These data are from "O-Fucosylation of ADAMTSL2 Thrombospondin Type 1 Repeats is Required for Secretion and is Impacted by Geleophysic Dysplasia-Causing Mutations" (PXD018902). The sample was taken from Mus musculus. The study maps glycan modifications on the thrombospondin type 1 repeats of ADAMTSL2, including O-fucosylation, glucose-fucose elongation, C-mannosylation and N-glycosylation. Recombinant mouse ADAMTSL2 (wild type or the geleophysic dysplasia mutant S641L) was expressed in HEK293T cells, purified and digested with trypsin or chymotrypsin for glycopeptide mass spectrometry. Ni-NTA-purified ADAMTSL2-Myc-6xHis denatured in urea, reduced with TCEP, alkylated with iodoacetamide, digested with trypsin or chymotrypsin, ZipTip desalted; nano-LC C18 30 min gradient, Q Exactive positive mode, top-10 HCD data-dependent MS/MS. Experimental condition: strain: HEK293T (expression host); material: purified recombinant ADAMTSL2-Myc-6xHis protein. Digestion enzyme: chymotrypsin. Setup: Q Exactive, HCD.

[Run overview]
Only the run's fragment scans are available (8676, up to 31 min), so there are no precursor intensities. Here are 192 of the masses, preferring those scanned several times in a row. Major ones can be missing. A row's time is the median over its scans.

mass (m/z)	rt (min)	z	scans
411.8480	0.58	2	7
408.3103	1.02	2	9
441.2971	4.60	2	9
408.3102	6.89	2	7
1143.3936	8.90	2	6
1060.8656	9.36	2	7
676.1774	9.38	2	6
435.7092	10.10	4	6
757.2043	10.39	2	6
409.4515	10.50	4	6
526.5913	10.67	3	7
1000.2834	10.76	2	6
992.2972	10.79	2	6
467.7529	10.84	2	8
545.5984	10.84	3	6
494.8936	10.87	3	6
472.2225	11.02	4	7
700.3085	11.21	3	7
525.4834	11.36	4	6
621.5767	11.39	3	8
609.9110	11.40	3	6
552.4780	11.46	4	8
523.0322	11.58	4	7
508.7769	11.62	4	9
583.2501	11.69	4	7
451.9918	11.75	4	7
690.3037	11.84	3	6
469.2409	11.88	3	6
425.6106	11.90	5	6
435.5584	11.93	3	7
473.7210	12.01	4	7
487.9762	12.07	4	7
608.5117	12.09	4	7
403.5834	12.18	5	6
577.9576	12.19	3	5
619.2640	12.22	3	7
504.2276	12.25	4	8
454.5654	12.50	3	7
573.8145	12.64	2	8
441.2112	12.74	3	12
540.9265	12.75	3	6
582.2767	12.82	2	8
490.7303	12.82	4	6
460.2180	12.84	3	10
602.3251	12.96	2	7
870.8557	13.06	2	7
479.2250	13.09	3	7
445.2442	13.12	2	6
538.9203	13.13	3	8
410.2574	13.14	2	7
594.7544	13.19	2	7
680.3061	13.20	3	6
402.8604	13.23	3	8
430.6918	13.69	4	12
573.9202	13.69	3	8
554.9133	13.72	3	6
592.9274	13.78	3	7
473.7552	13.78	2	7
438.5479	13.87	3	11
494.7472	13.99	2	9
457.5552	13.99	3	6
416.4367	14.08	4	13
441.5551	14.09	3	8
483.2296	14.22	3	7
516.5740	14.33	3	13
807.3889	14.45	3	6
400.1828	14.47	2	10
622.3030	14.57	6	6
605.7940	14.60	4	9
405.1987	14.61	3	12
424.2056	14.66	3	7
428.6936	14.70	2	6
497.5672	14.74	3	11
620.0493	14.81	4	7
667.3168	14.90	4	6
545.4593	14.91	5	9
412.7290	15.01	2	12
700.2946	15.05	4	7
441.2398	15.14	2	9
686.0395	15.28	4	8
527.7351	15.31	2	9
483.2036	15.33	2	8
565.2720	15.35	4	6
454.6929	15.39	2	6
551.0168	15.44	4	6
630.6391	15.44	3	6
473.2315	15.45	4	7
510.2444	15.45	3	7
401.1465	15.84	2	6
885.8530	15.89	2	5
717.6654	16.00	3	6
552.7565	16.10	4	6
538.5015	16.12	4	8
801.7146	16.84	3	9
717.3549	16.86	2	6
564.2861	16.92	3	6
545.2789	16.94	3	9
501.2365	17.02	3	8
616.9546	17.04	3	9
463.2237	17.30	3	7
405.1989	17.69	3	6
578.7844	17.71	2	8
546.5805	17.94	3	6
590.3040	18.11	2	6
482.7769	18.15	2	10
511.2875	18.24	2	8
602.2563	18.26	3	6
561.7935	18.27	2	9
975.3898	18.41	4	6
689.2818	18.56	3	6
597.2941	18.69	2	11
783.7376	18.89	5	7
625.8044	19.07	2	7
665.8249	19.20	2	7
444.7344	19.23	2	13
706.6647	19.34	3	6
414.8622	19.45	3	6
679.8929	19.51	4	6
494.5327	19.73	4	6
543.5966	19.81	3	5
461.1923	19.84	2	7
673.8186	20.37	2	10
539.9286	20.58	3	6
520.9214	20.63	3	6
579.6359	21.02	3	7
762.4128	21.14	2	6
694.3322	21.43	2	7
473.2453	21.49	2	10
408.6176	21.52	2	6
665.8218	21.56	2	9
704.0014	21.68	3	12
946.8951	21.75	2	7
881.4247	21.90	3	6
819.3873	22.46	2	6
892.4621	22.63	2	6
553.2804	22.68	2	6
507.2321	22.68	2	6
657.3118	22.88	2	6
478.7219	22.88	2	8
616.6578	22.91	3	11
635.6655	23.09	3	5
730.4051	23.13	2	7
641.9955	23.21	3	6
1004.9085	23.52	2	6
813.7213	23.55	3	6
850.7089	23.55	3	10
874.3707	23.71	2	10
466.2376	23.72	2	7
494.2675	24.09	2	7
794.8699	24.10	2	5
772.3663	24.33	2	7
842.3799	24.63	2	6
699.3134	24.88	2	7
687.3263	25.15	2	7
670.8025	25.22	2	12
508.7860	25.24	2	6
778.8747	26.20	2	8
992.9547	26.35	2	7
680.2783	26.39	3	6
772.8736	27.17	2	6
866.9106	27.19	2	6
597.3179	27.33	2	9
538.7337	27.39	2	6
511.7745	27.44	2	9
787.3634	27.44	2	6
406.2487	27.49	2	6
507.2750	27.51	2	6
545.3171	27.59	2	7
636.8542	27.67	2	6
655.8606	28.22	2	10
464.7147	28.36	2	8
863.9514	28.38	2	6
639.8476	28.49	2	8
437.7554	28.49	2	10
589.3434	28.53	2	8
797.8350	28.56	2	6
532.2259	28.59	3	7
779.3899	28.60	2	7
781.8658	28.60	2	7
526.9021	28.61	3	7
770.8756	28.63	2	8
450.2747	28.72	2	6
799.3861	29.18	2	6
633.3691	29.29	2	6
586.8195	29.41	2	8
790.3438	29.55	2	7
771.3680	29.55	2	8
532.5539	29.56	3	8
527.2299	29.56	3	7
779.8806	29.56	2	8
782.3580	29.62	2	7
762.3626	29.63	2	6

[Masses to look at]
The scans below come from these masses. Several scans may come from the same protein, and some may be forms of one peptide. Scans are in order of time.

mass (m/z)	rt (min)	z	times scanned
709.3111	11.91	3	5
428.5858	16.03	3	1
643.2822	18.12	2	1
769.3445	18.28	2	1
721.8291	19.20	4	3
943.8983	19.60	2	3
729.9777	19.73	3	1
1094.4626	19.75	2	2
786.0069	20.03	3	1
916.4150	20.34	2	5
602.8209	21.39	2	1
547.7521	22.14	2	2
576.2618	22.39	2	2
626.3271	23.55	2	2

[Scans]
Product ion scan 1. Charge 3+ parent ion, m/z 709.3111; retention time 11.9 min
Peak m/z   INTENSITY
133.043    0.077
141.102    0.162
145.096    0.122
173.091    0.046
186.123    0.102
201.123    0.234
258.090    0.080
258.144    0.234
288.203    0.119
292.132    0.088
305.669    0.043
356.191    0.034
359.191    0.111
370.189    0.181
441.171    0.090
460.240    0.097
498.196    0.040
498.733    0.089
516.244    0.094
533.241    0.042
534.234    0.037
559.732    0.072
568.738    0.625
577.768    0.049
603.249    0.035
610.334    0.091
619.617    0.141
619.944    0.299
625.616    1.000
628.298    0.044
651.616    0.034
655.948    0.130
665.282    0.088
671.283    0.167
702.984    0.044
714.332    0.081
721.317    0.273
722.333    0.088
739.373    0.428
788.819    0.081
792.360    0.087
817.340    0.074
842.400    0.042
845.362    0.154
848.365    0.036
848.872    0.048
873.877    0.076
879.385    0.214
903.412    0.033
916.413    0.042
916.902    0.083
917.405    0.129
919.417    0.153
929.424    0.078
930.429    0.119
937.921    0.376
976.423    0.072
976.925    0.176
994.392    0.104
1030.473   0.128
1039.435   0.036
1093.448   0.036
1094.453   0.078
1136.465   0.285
Marked peaks: 292.132 y2, 714.332 y5, 842.400 y6, 929.424 y7, 1030.473 y8, 173.091 b2, 994.392 b10, 1093.448 b11, 916.413 b17^2+, 145.096 a2, 133.043 imm C(cam), 930.429 y7 iso1, 1094.453 b11 iso1
Top hit: TAC(cam)SRSC(cam)GGGVTSQERHC(cam)L selected as M+3 (90%)
Protein: ADAMTS-like protein 2 (Adamtsl2, Q7TSK7)

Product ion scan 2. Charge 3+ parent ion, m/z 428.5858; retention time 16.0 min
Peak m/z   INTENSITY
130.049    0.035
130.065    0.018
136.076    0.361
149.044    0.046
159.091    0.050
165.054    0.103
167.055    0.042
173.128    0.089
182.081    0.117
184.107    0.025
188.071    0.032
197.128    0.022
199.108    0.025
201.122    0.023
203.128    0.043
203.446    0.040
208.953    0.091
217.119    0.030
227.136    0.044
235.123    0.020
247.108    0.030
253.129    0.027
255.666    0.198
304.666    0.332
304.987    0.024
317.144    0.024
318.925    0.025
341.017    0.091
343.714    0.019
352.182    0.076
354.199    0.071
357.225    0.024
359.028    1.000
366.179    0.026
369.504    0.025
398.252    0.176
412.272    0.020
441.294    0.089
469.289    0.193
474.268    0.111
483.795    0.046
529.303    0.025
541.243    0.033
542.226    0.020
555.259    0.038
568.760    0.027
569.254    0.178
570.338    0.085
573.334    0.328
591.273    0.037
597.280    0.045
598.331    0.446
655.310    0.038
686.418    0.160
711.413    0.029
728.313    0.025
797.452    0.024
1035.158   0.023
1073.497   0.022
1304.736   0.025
Marked peaks: 217.119 y2, 474.268 y4, 573.334 y5, 686.418 y6, 343.714 y6^2+, 398.252 b4, 469.289 b5, 598.331 b6, 711.413 b7, 483.795 b9^2+, 199.108 y2-H2O, 797.452 y7-H2O, 441.294 a5, 570.338 a6, 357.225 int. VRT
Top hit: RALGAEIVRTPT (99%)

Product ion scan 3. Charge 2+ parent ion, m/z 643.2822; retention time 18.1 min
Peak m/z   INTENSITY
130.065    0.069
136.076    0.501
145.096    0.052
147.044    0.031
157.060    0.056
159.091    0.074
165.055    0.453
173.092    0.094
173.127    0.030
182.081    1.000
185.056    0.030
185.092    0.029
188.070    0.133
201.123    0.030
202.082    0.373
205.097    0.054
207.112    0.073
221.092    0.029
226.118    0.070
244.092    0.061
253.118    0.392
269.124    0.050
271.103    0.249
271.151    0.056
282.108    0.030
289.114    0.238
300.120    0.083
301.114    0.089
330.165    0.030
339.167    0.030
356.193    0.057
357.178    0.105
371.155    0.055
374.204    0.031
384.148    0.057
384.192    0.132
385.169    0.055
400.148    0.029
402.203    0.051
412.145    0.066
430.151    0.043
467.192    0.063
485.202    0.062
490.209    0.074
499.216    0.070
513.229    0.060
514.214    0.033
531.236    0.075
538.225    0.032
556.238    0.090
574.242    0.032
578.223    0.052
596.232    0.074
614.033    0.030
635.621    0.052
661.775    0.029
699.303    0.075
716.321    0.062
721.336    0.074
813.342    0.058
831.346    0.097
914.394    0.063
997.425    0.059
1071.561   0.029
Marked peaks: 182.081 y1, 253.118 y2, 202.082 b2, 289.114 b3, 531.236 b5, 716.321 b8, 831.346 b9, 185.056 b2-NH3, 271.103 b3-H2O, 384.192 b4-H2O, 385.169 b4-NH3, 513.229 b5-H2O, 514.214 b5-NH3, 813.342 b9-H2O, 145.096 int. TA-CO, 173.092 int. TA, 173.127 int. SL-CO, 201.123 int. SL, 244.092 int. EGG, 301.114 int. GGAD, 330.165 int. SLE, 357.178 int. LEGG, 136.076 imm Y
Top hit: SNSLEGGADTTAY (99%)
Protein: ADAMTS-like protein 2 (Adamtsl2, Q7TSK7)

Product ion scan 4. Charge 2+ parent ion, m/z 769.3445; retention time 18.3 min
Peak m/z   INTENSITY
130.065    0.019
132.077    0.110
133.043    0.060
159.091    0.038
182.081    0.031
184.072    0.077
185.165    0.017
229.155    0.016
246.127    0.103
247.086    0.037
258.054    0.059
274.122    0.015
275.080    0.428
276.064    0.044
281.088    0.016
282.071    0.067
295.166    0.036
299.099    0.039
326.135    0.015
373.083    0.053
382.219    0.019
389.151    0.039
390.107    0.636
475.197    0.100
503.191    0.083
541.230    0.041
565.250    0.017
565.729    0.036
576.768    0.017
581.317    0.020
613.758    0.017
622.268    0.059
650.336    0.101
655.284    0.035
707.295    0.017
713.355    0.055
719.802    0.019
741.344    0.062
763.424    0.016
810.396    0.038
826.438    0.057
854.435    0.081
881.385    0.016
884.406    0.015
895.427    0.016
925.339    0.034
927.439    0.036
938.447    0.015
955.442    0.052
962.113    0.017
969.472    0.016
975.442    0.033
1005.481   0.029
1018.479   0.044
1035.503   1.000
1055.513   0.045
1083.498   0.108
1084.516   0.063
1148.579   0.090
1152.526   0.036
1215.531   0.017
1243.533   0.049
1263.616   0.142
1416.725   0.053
Marked peaks: 182.081 y1, 295.166 y2, 810.396 y6, 938.447 y7, 1035.503 y8, 1148.579 y9, 1263.616 y10, 275.080 b2, 390.107 b3, 503.191 b4, 884.406 b7, 955.442 b8, 1083.498 b9, 1243.533 b10, 622.268 b10^2+, 1018.479 y8-NH3, 258.054 b2-NH3, 373.083 b3-NH3, 613.758 b10-NH3^2+, 247.086 a2, 475.197 a4, 1215.531 a10, 246.127 int. C(cam)I-CO, 274.122 int. C(cam)I, 276.064 int. C(cam)D, 382.219 int. PQR, 389.151 int. C(cam)DI, 581.317 int. PQRAQ, 741.344 int. PQRAQC(cam), 133.043 imm C(cam)
Top hit: NC(cam)DIPQRAQC(cam)IY (99%)

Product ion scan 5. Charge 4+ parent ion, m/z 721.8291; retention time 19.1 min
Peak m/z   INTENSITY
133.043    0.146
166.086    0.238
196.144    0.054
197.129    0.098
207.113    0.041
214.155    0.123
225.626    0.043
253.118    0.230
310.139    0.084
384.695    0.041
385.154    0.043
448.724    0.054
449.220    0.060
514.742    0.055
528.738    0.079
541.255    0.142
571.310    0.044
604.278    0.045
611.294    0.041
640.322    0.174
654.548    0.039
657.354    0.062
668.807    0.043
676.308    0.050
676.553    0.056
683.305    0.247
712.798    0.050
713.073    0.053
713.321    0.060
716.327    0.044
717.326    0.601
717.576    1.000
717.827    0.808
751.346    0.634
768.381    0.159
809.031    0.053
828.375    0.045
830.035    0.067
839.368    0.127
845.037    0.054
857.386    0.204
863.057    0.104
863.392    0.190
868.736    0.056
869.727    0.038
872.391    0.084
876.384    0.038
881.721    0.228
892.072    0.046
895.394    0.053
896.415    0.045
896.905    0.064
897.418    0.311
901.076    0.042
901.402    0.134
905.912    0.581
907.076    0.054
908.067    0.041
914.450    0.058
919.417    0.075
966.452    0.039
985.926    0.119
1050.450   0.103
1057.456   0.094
Marked peaks: 166.086 y1, 253.118 y2, 751.346 y12^2+, 857.386 y14^2+, 905.912 y15^2+, 604.278 y15^3+, 985.926 y16^2+, 1050.450 y17^2+, 828.375 y20^3+, 881.721 y21^3+, 919.417 y22^3+, 657.354 b5, 914.450 b7, 845.037 b20^3+, 907.076 b22^3+, 896.905 y15-H2O^2+, 385.154 b3-NH3, 541.255 b4-NH3, 640.322 b5-NH3, 768.381 b6-NH3, 384.695 b6-NH3^2+, 897.418 b7-NH3, 448.724 b7-H2O^2+, 449.220 b7-NH3^2+, 1057.456 b8-NH3, 528.738 b8-H2O^2+, 683.305 b11-H2O^2+, 214.155 a2, 717.326 p-H2O^4+, 717.576 p-NH3^4+, 310.139 int. PPD, 133.043 imm C(cam), 717.827 p-NH3^4+ iso1
Top hit: QLC(cam)RVQEC(cam)PPDGRSFREEQC(cam)VSF (99%)
Protein: ADAMTS-like protein 2 (Adamtsl2, Q7TSK7)

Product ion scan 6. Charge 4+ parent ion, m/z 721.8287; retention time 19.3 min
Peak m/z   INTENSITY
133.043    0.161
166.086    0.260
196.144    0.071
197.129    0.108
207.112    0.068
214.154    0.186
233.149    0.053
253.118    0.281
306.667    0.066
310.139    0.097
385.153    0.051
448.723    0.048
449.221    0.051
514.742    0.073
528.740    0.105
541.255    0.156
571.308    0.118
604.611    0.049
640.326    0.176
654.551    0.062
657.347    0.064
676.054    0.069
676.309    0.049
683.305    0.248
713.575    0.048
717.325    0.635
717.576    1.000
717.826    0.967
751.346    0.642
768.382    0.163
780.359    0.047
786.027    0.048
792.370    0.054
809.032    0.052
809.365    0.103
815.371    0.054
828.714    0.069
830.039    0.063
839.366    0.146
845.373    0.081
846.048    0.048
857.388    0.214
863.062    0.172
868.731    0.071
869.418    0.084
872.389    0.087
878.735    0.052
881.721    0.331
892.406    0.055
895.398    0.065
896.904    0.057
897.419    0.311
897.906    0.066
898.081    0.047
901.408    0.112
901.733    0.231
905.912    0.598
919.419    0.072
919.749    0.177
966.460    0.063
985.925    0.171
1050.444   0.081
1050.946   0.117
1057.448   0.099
Same precursor as scan 5 and at about the same time. Shared peaks include scan 5's y2, y12^2+, y14^2+, y15^2+, y16^2+, y17^2+, y21^3+ and y22^3+.
Marked peaks: 166.086 y1, 253.118 y2, 751.346 y12^2+, 857.388 y14^2+, 905.912 y15^2+, 985.925 y16^2+, 1050.444 y17^2+, 881.721 y21^3+, 919.419 y22^3+, 657.347 b5, 896.904 y15-H2O^2+, 385.153 b3-NH3, 541.255 b4-NH3, 640.326 b5-NH3, 768.382 b6-NH3, 897.419 b7-NH3, 448.723 b7-H2O^2+, 449.221 b7-NH3^2+, 1057.448 b8-NH3, 528.740 b8-H2O^2+, 683.305 b11-H2O^2+, 214.154 a2, 717.325 p-H2O^4+, 717.576 p-NH3^4+, 310.139 int. PPD, 133.043 imm C(cam), 717.826 p-NH3^4+ iso1, 919.749 y22^3+ iso1, 1050.946 y17^2+ iso1
Top hit: QLC(cam)RVQEC(cam)PPDGRSFREEQC(cam)VSF (90%)
Protein: ADAMTS-like protein 2 (Adamtsl2, Q7TSK7)

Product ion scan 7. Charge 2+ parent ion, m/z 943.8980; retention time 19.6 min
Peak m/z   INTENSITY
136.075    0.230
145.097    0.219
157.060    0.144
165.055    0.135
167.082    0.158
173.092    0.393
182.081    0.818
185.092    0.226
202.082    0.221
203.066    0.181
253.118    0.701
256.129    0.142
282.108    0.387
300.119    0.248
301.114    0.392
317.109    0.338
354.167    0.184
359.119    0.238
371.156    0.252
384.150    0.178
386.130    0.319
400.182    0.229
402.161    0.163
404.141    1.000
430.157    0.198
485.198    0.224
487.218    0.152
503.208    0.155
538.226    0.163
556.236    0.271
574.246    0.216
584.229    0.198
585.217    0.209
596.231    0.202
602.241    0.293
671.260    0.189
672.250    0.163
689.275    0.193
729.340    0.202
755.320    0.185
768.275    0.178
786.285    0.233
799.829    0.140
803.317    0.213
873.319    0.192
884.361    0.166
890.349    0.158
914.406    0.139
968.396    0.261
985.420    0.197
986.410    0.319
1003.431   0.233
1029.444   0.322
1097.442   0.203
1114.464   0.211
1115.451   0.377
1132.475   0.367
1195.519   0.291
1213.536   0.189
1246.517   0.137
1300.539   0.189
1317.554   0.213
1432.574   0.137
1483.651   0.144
Relative to scan 3, the neutral mass is about 601.23 Da heavier. Shared peaks include that scan's y1 and y2. Shifted by that mass: scan 3's b2 to 803.317 (b8 here), b3 to 890.349 (b9 here), b5 to 1132.475 (b11 here), b8 to 1317.554 (b14 here), b9 to 1432.574 (b15 here).
Marked peaks: 182.081 y1, 253.118 y2, 354.167 y3, 755.320 y8, 884.361 y9, 1483.651 y15, 203.066 b2, 317.109 b3, 404.141 b4, 602.241 b6, 689.275 b7, 803.317 b8, 890.349 b9, 1003.431 b10, 1132.475 b11, 1246.517 b13, 1317.554 b14, 1432.574 b15, 386.130 b4-H2O, 584.229 b6-H2O, 585.217 b6-NH3, 671.260 b7-H2O, 672.250 b7-NH3, 786.285 b8-NH3, 873.319 b9-NH3, 985.420 b10-H2O, 986.410 b10-NH3, 1114.464 b11-H2O, 1115.451 b11-NH3, 1300.539 b14-NH3, 574.246 a6, 145.097 int. TA-CO, 167.082 int. SP-H2O, 173.092 int. TA, 185.092 int. SP, 202.082 int. NS, 301.114 int. GGAD, 400.182 int. NSPT, 136.075 imm Y
Top hit: SDNSPTSNSLEGGADTTAY (99%)
Protein: ADAMTS-like protein 2 (Adamtsl2, Q7TSK7)

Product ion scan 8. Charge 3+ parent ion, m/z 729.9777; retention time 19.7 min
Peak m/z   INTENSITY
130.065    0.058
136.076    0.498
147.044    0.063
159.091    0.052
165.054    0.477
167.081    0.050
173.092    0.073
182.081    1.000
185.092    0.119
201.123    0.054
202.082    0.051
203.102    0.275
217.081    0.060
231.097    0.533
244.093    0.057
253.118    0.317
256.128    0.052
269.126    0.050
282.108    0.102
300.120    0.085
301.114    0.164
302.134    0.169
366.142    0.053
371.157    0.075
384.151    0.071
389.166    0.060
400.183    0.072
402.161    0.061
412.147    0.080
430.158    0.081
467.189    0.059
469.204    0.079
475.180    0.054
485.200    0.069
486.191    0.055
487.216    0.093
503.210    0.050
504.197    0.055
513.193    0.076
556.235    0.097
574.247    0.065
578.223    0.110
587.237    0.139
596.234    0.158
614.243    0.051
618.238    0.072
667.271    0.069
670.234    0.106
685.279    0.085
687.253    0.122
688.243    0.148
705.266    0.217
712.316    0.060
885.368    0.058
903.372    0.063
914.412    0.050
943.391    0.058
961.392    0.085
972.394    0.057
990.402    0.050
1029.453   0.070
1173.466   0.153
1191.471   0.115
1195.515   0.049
Compared with scan 7, the neutral mass is about 301.13 Da heavier. Recurring here: scan 7's y1 and y2. Moved by the same mass: scan 7's b2 to 504.197 (b5 here), b3 to 618.238 (b6 here), b4 to 705.266 (b7 here), b6 to 903.372 (b9 here), b7 to 990.402 (b10 here).
Marked peaks: 182.081 y1, 253.118 y2, 231.097 b2, 302.134 b3, 389.166 b4, 504.197 b5, 618.238 b6, 705.266 b7, 903.372 b9, 990.402 b10, 1191.471 b12, 371.157 b4-H2O, 687.253 b7-H2O, 688.243 b7-NH3, 885.368 b9-H2O, 972.394 b10-H2O, 1173.466 b12-H2O, 203.102 a2, 167.081 int. SP-H2O, 173.092 int. TA, 185.092 int. SP, 201.123 int. SL, 202.082 int. NS, 217.081 int. DT, 244.093 int. EGG, 301.114 int. GGAD, 400.183 int. NSPT, 487.216 int. PTSNS, 136.076 imm Y
Top hit: TEASDNSPTSNSLEGGADTTAY (99%)
Protein: ADAMTS-like protein 2 (Adamtsl2, Q7TSK7)

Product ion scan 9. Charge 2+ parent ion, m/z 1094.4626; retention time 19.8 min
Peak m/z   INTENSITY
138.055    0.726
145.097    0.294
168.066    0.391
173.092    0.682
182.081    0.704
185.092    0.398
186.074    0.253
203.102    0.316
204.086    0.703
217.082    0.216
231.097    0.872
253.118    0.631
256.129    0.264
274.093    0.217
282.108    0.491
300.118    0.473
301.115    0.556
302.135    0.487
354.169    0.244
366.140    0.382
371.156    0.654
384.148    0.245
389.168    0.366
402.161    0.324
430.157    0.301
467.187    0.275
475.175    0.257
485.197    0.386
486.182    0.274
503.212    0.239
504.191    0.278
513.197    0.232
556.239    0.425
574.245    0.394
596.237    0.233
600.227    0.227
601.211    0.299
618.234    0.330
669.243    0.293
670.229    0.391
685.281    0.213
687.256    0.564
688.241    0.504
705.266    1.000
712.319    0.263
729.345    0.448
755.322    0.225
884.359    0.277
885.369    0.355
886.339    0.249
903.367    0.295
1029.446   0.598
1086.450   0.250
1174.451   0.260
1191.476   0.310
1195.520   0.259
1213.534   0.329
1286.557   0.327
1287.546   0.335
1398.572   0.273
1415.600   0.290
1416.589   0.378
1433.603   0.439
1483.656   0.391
Same neutral mass as scan 8, in a different charge state and at about the same time. The peaks in common include that scan's b4, b5, b6, b7, b9, b12, y1 and y2.
Marked peaks: 182.081 y1, 253.118 y2, 354.169 y3, 755.322 y8, 884.359 y9, 1483.656 y15, 231.097 b2, 302.135 b3, 389.168 b4, 504.191 b5, 618.234 b6, 705.266 b7, 903.367 b9, 1191.476 b12, 1433.603 b14, 371.156 b4-H2O, 486.182 b5-H2O, 600.227 b6-H2O, 601.211 b6-NH3, 687.256 b7-H2O, 688.241 b7-NH3, 885.369 b9-H2O, 886.339 b9-NH3, 1174.451 b12-NH3, 1286.557 b13-H2O, 1287.546 b13-NH3, 1415.600 b14-H2O, 1416.589 b14-NH3, 203.102 a2, 145.097 int. TA-CO, 173.092 int. TA, 185.092 int. SP, 217.082 int. DT, 301.115 int. GGAD
Top hit: TEASDNSPTSNSLEGGADTTAY (99%)
Protein: ADAMTS-like protein 2 (Adamtsl2, Q7TSK7)

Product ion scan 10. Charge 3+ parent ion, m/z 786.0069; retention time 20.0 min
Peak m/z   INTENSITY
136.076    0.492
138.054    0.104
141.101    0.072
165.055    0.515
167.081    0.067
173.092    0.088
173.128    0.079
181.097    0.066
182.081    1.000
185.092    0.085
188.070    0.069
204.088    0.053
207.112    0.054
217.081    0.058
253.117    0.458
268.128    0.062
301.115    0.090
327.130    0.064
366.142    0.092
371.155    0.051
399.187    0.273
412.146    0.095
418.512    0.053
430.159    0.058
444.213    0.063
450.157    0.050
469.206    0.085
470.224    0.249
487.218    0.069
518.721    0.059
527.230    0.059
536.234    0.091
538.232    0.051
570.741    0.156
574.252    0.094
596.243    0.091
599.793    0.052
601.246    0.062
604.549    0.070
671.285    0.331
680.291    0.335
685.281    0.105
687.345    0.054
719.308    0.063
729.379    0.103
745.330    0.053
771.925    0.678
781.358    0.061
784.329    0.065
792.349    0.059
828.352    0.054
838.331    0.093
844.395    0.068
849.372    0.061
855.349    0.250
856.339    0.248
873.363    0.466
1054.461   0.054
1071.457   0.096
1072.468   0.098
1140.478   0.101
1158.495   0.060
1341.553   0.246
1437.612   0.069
Against scan 8, this peptide measures about 168.09 Da heavier. Recurring here: that scan's y1 and y2. Shifted by that mass: that scan's b2 to 399.187 (b4 here), b3 to 470.224 (b5 here), b7 to 873.363 (b9 here), b9 to 1071.457 (b11 here), b10 to 1158.495 (b12 here).
Marked peaks: 182.081 y1, 253.117 y2, 399.187 b4, 470.224 b5, 873.363 b9, 1071.457 b11, 1158.495 b12, 680.291 y7-H2O, 855.349 b9-H2O, 856.339 b9-NH3, 1140.478 b12-H2O, 1341.553 b14-H2O, 141.101 a2, 167.081 int. SP-H2O, 173.092 int. TA, 185.092 int. SP, 217.081 int. DT, 301.115 int. GGAD, 601.246 int. PTEASD, 136.076 imm Y, 1072.468 b11 iso1
Top hit: APTEASDNSPTSNSLEGGADTTAY (90%)
Protein: ADAMTS-like protein 2 (Adamtsl2, Q7TSK7)

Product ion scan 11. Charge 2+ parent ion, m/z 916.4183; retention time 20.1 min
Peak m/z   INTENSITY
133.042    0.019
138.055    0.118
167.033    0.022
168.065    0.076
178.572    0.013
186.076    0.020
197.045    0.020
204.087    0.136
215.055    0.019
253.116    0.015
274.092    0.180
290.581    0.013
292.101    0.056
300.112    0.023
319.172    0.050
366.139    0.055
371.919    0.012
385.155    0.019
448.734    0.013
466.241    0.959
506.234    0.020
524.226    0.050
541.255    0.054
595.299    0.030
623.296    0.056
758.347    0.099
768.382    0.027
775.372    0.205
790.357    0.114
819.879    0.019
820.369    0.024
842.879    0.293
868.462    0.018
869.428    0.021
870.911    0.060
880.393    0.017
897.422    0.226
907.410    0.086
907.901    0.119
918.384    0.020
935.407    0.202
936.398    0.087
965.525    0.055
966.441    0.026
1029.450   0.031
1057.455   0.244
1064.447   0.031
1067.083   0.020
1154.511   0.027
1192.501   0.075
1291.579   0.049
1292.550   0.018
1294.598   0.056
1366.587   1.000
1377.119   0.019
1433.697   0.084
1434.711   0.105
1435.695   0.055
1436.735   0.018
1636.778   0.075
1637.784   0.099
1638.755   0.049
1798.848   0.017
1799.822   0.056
Marked peaks: 253.116 y2, 466.241 y4, 775.372 y7, 935.407 y8, 1064.447 y9, 1192.501 y10, 1291.579 y11, 385.155 b3, 541.255 b4, 768.382 b6, 897.422 b7, 1057.455 b8, 1154.511 b9, 1366.587 b11, 790.357 b13^2+, 758.347 y7-NH3, 918.384 y8-NH3, 524.226 b4-NH3, 623.296 b5-NH3, 880.393 b7-NH3, 869.428 a7, 907.410 p-H2O^2+, 907.901 p-NH3^2+, 133.042 imm C(cam)
Top hit: (pyro)-QLC(cam)RVQEC(cam)PPDGRSF (99%)
Protein: ADAMTS-like protein 2 (Adamtsl2, Q7TSK7)

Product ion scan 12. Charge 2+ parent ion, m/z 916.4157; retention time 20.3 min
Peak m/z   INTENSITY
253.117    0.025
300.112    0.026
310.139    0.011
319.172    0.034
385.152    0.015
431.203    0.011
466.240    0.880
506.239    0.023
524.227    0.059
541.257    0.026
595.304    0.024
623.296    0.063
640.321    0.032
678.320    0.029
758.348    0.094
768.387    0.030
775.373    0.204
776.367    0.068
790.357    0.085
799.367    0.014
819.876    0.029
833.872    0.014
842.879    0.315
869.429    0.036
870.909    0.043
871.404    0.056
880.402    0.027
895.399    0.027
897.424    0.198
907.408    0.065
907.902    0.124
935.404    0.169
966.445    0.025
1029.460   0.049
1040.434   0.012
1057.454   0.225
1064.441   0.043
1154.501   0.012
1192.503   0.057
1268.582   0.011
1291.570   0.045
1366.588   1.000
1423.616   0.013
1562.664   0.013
Same precursor as scan 11 and at about the same time. Shared peaks include that scan's b13^2+, y2, y4, y7, y8, y9, y10 and y11.
Marked peaks: 253.117 y2, 466.240 y4, 678.320 y6, 775.373 y7, 935.404 y8, 1064.441 y9, 1192.503 y10, 1291.570 y11, 385.152 b3, 541.257 b4, 640.321 b5, 768.387 b6, 897.424 b7, 1057.454 b8, 1154.501 b9, 1366.588 b11, 1423.616 b12, 790.357 b13^2+, 833.872 b14^2+, 758.348 y7-NH3, 524.227 b4-NH3, 623.296 b5-NH3, 880.402 b7-NH3, 1040.434 b8-NH3, 869.429 a7, 1029.460 a8, 907.408 p-H2O^2+, 907.902 p-NH3^2+, 310.139 int. PPD
Top hit: (pyro)-QLC(cam)RVQEC(cam)PPDGRSF (99%)
Protein: ADAMTS-like protein 2 (Adamtsl2, Q7TSK7)

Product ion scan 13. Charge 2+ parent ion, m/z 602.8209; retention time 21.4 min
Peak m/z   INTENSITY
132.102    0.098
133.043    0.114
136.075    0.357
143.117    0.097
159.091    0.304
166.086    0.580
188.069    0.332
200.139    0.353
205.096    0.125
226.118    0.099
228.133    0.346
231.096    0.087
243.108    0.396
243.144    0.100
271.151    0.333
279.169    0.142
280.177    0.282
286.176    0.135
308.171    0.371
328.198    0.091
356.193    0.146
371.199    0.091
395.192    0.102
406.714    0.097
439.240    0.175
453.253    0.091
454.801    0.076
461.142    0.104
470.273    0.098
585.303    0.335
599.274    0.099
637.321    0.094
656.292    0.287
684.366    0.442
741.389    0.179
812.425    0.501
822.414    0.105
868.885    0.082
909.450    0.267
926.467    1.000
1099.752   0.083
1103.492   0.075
Marked peaks: 166.086 y1, 279.169 y2, 243.144 b2, 470.273 b4, 585.303 b5, 684.366 b6, 741.389 b7, 371.199 b7^2+, 812.425 b8, 406.714 b8^2+, 926.467 b9, 226.118 b2-NH3, 909.450 b9-NH3, 200.139 int. NL-CO, 228.133 int. NL, 243.108 int. GAN, 356.193 int. GANI
Top hit: NKNLDVGANIF (99%)
Protein: Splicing factor 3B subunit 4 (Sf3b4, Q8QZY9)

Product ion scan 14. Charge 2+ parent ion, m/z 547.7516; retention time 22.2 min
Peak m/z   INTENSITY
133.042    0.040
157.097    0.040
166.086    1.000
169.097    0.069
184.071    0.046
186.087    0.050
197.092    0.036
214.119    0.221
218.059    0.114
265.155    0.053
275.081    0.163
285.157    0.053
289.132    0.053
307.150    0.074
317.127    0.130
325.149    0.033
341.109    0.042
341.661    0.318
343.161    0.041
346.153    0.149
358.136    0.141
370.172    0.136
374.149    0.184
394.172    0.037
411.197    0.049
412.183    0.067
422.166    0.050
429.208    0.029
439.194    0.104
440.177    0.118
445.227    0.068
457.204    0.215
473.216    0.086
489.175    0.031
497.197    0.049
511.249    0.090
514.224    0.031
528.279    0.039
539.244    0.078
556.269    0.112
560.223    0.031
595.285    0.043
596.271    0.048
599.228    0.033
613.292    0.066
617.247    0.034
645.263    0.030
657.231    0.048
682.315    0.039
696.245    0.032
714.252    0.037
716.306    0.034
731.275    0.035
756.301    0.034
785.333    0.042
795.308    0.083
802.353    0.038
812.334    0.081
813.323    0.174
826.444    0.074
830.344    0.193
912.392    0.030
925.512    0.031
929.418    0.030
Marked peaks: 166.086 y1, 265.155 y2, 214.119 b2, 285.157 b3, 457.204 b5, 556.269 b6, 613.292 b7, 830.344 b9, 929.418 b10, 197.092 b2-NH3, 325.149 b4-NH3, 439.194 b5-H2O, 440.177 b5-NH3, 595.285 b7-H2O, 596.271 b7-NH3, 756.301 b8-NH3, 812.334 b9-H2O, 813.323 b9-NH3, 912.392 b10-NH3, 429.208 a5, 528.279 a6, 802.353 a9, 539.244 p-NH3^2+, 157.097 int. VG, 186.087 int. NA, 218.059 int. GC(cam), 275.081 int. GC(cam)G, 317.127 int. VGC(cam), 343.161 int. AGDV, 358.136 int. NAGD, 374.149 int. VGC(cam)G, 133.042 imm C(cam)
Top hit: VNAGDVGC(cam)GVF (95%)

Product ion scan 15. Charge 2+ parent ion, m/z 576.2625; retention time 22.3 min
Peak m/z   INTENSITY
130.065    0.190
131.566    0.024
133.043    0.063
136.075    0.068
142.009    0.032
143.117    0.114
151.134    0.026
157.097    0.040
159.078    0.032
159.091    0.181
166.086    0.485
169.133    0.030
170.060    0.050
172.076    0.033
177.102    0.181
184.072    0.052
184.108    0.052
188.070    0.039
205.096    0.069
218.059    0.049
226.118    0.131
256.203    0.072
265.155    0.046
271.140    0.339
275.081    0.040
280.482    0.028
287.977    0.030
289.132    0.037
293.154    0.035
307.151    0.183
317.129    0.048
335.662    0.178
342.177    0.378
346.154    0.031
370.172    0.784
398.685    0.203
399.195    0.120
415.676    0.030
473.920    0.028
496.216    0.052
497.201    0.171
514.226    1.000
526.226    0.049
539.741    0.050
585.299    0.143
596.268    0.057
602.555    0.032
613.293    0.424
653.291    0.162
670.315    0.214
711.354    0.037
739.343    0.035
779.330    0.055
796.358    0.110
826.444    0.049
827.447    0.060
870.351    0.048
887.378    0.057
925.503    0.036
Against scan 14, the neutral mass is about 57.02 Da heavier. Shared peaks include that scan's y1 and y2. Shifted by that mass: that scan's b2 to 271.140, b3 to 342.177, b5 to 514.226, b6 to 613.293, b7 to 670.315.
Marked peaks: 166.086 y1, 265.155 y2, 157.097 b1, 271.140 b2, 342.177 b3, 399.195 b4, 514.226 b5, 613.293 b6, 670.315 b7, 496.216 b5-H2O, 497.201 b5-NH3, 596.268 b6-NH3, 653.291 b7-NH3, 585.299 a6, 218.059 int. GC(cam), 275.081 int. GC(cam)G, 317.129 int. VGC(cam), 133.043 imm C(cam)
Top hit: (cam)-VNAGDVGC(cam)GVF (90%)

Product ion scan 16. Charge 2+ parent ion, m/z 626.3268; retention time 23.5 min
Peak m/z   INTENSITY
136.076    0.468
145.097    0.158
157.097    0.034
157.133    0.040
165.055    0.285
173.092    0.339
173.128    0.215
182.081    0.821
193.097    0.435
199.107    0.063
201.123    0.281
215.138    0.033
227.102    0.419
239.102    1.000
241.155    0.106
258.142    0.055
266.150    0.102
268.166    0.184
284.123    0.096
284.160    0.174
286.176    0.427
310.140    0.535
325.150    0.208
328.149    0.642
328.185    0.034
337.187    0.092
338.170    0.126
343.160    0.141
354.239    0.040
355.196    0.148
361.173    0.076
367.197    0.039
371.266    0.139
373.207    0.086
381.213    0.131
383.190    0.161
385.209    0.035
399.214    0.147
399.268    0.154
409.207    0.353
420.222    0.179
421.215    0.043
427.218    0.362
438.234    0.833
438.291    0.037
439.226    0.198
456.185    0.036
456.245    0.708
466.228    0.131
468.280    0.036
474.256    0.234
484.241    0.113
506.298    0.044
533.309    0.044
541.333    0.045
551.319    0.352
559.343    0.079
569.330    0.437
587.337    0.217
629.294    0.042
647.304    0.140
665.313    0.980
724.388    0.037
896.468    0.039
Marked peaks: 182.081 y1, 239.102 y2, 338.170 y3, 665.313 y6, 173.092 b2, 286.176 b3, 373.207 b4, 474.256 b5, 587.337 b6, 647.304 y6-H2O, 268.166 b3-H2O, 355.196 b4-H2O, 456.245 b5-H2O, 569.330 b6-H2O, 896.468 b9-H2O, 145.097 a2, 559.343 a6, 157.097 int. VG, 173.128 int. IS-CO, 199.107 int. PE-CO, 201.123 int. IS, 215.138 int. TI, 227.102 int. PE, 310.140 int. PET-H2O, 328.149 int. PET, 427.218 int. PETV, 484.241 int. PETVG, 136.076 imm Y
Top hit: TAISTIPETVGY (99%)

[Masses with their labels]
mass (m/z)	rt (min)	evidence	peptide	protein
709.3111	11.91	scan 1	TAC(cam)SRSC(cam)GGGVTSQERHC(cam)L selected as M+3	Adamtsl2
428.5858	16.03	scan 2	RALGAEIVRTPT	-
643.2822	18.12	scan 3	SNSLEGGADTTAY	Adamtsl2
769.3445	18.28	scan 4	NC(cam)DIPQRAQC(cam)IY	-
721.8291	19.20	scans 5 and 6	QLC(cam)RVQEC(cam)PPDGRSFREEQC(cam)VSF	Adamtsl2
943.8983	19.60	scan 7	SDNSPTSNSLEGGADTTAY	Adamtsl2
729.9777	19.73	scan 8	TEASDNSPTSNSLEGGADTTAY	Adamtsl2
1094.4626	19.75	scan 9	TEASDNSPTSNSLEGGADTTAY	Adamtsl2
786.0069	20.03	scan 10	APTEASDNSPTSNSLEGGADTTAY	Adamtsl2
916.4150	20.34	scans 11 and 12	(pyro)-QLC(cam)RVQEC(cam)PPDGRSF	Adamtsl2
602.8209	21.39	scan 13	NKNLDVGANIF	Sf3b4
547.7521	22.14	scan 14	VNAGDVGC(cam)GVF	-
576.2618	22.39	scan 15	(cam)-VNAGDVGC(cam)GVF	-
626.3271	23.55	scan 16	TAISTIPETVGY	-

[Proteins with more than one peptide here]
- Scans 1, 3, 5, 6, 7, 8, 9, 10, 11 and 12: 7 peptides of ADAMTS-like protein 2 (Adamtsl2, Q7TSK7). These scans cover residues 25-48, 57-75 and 98-120 of its 957 residues.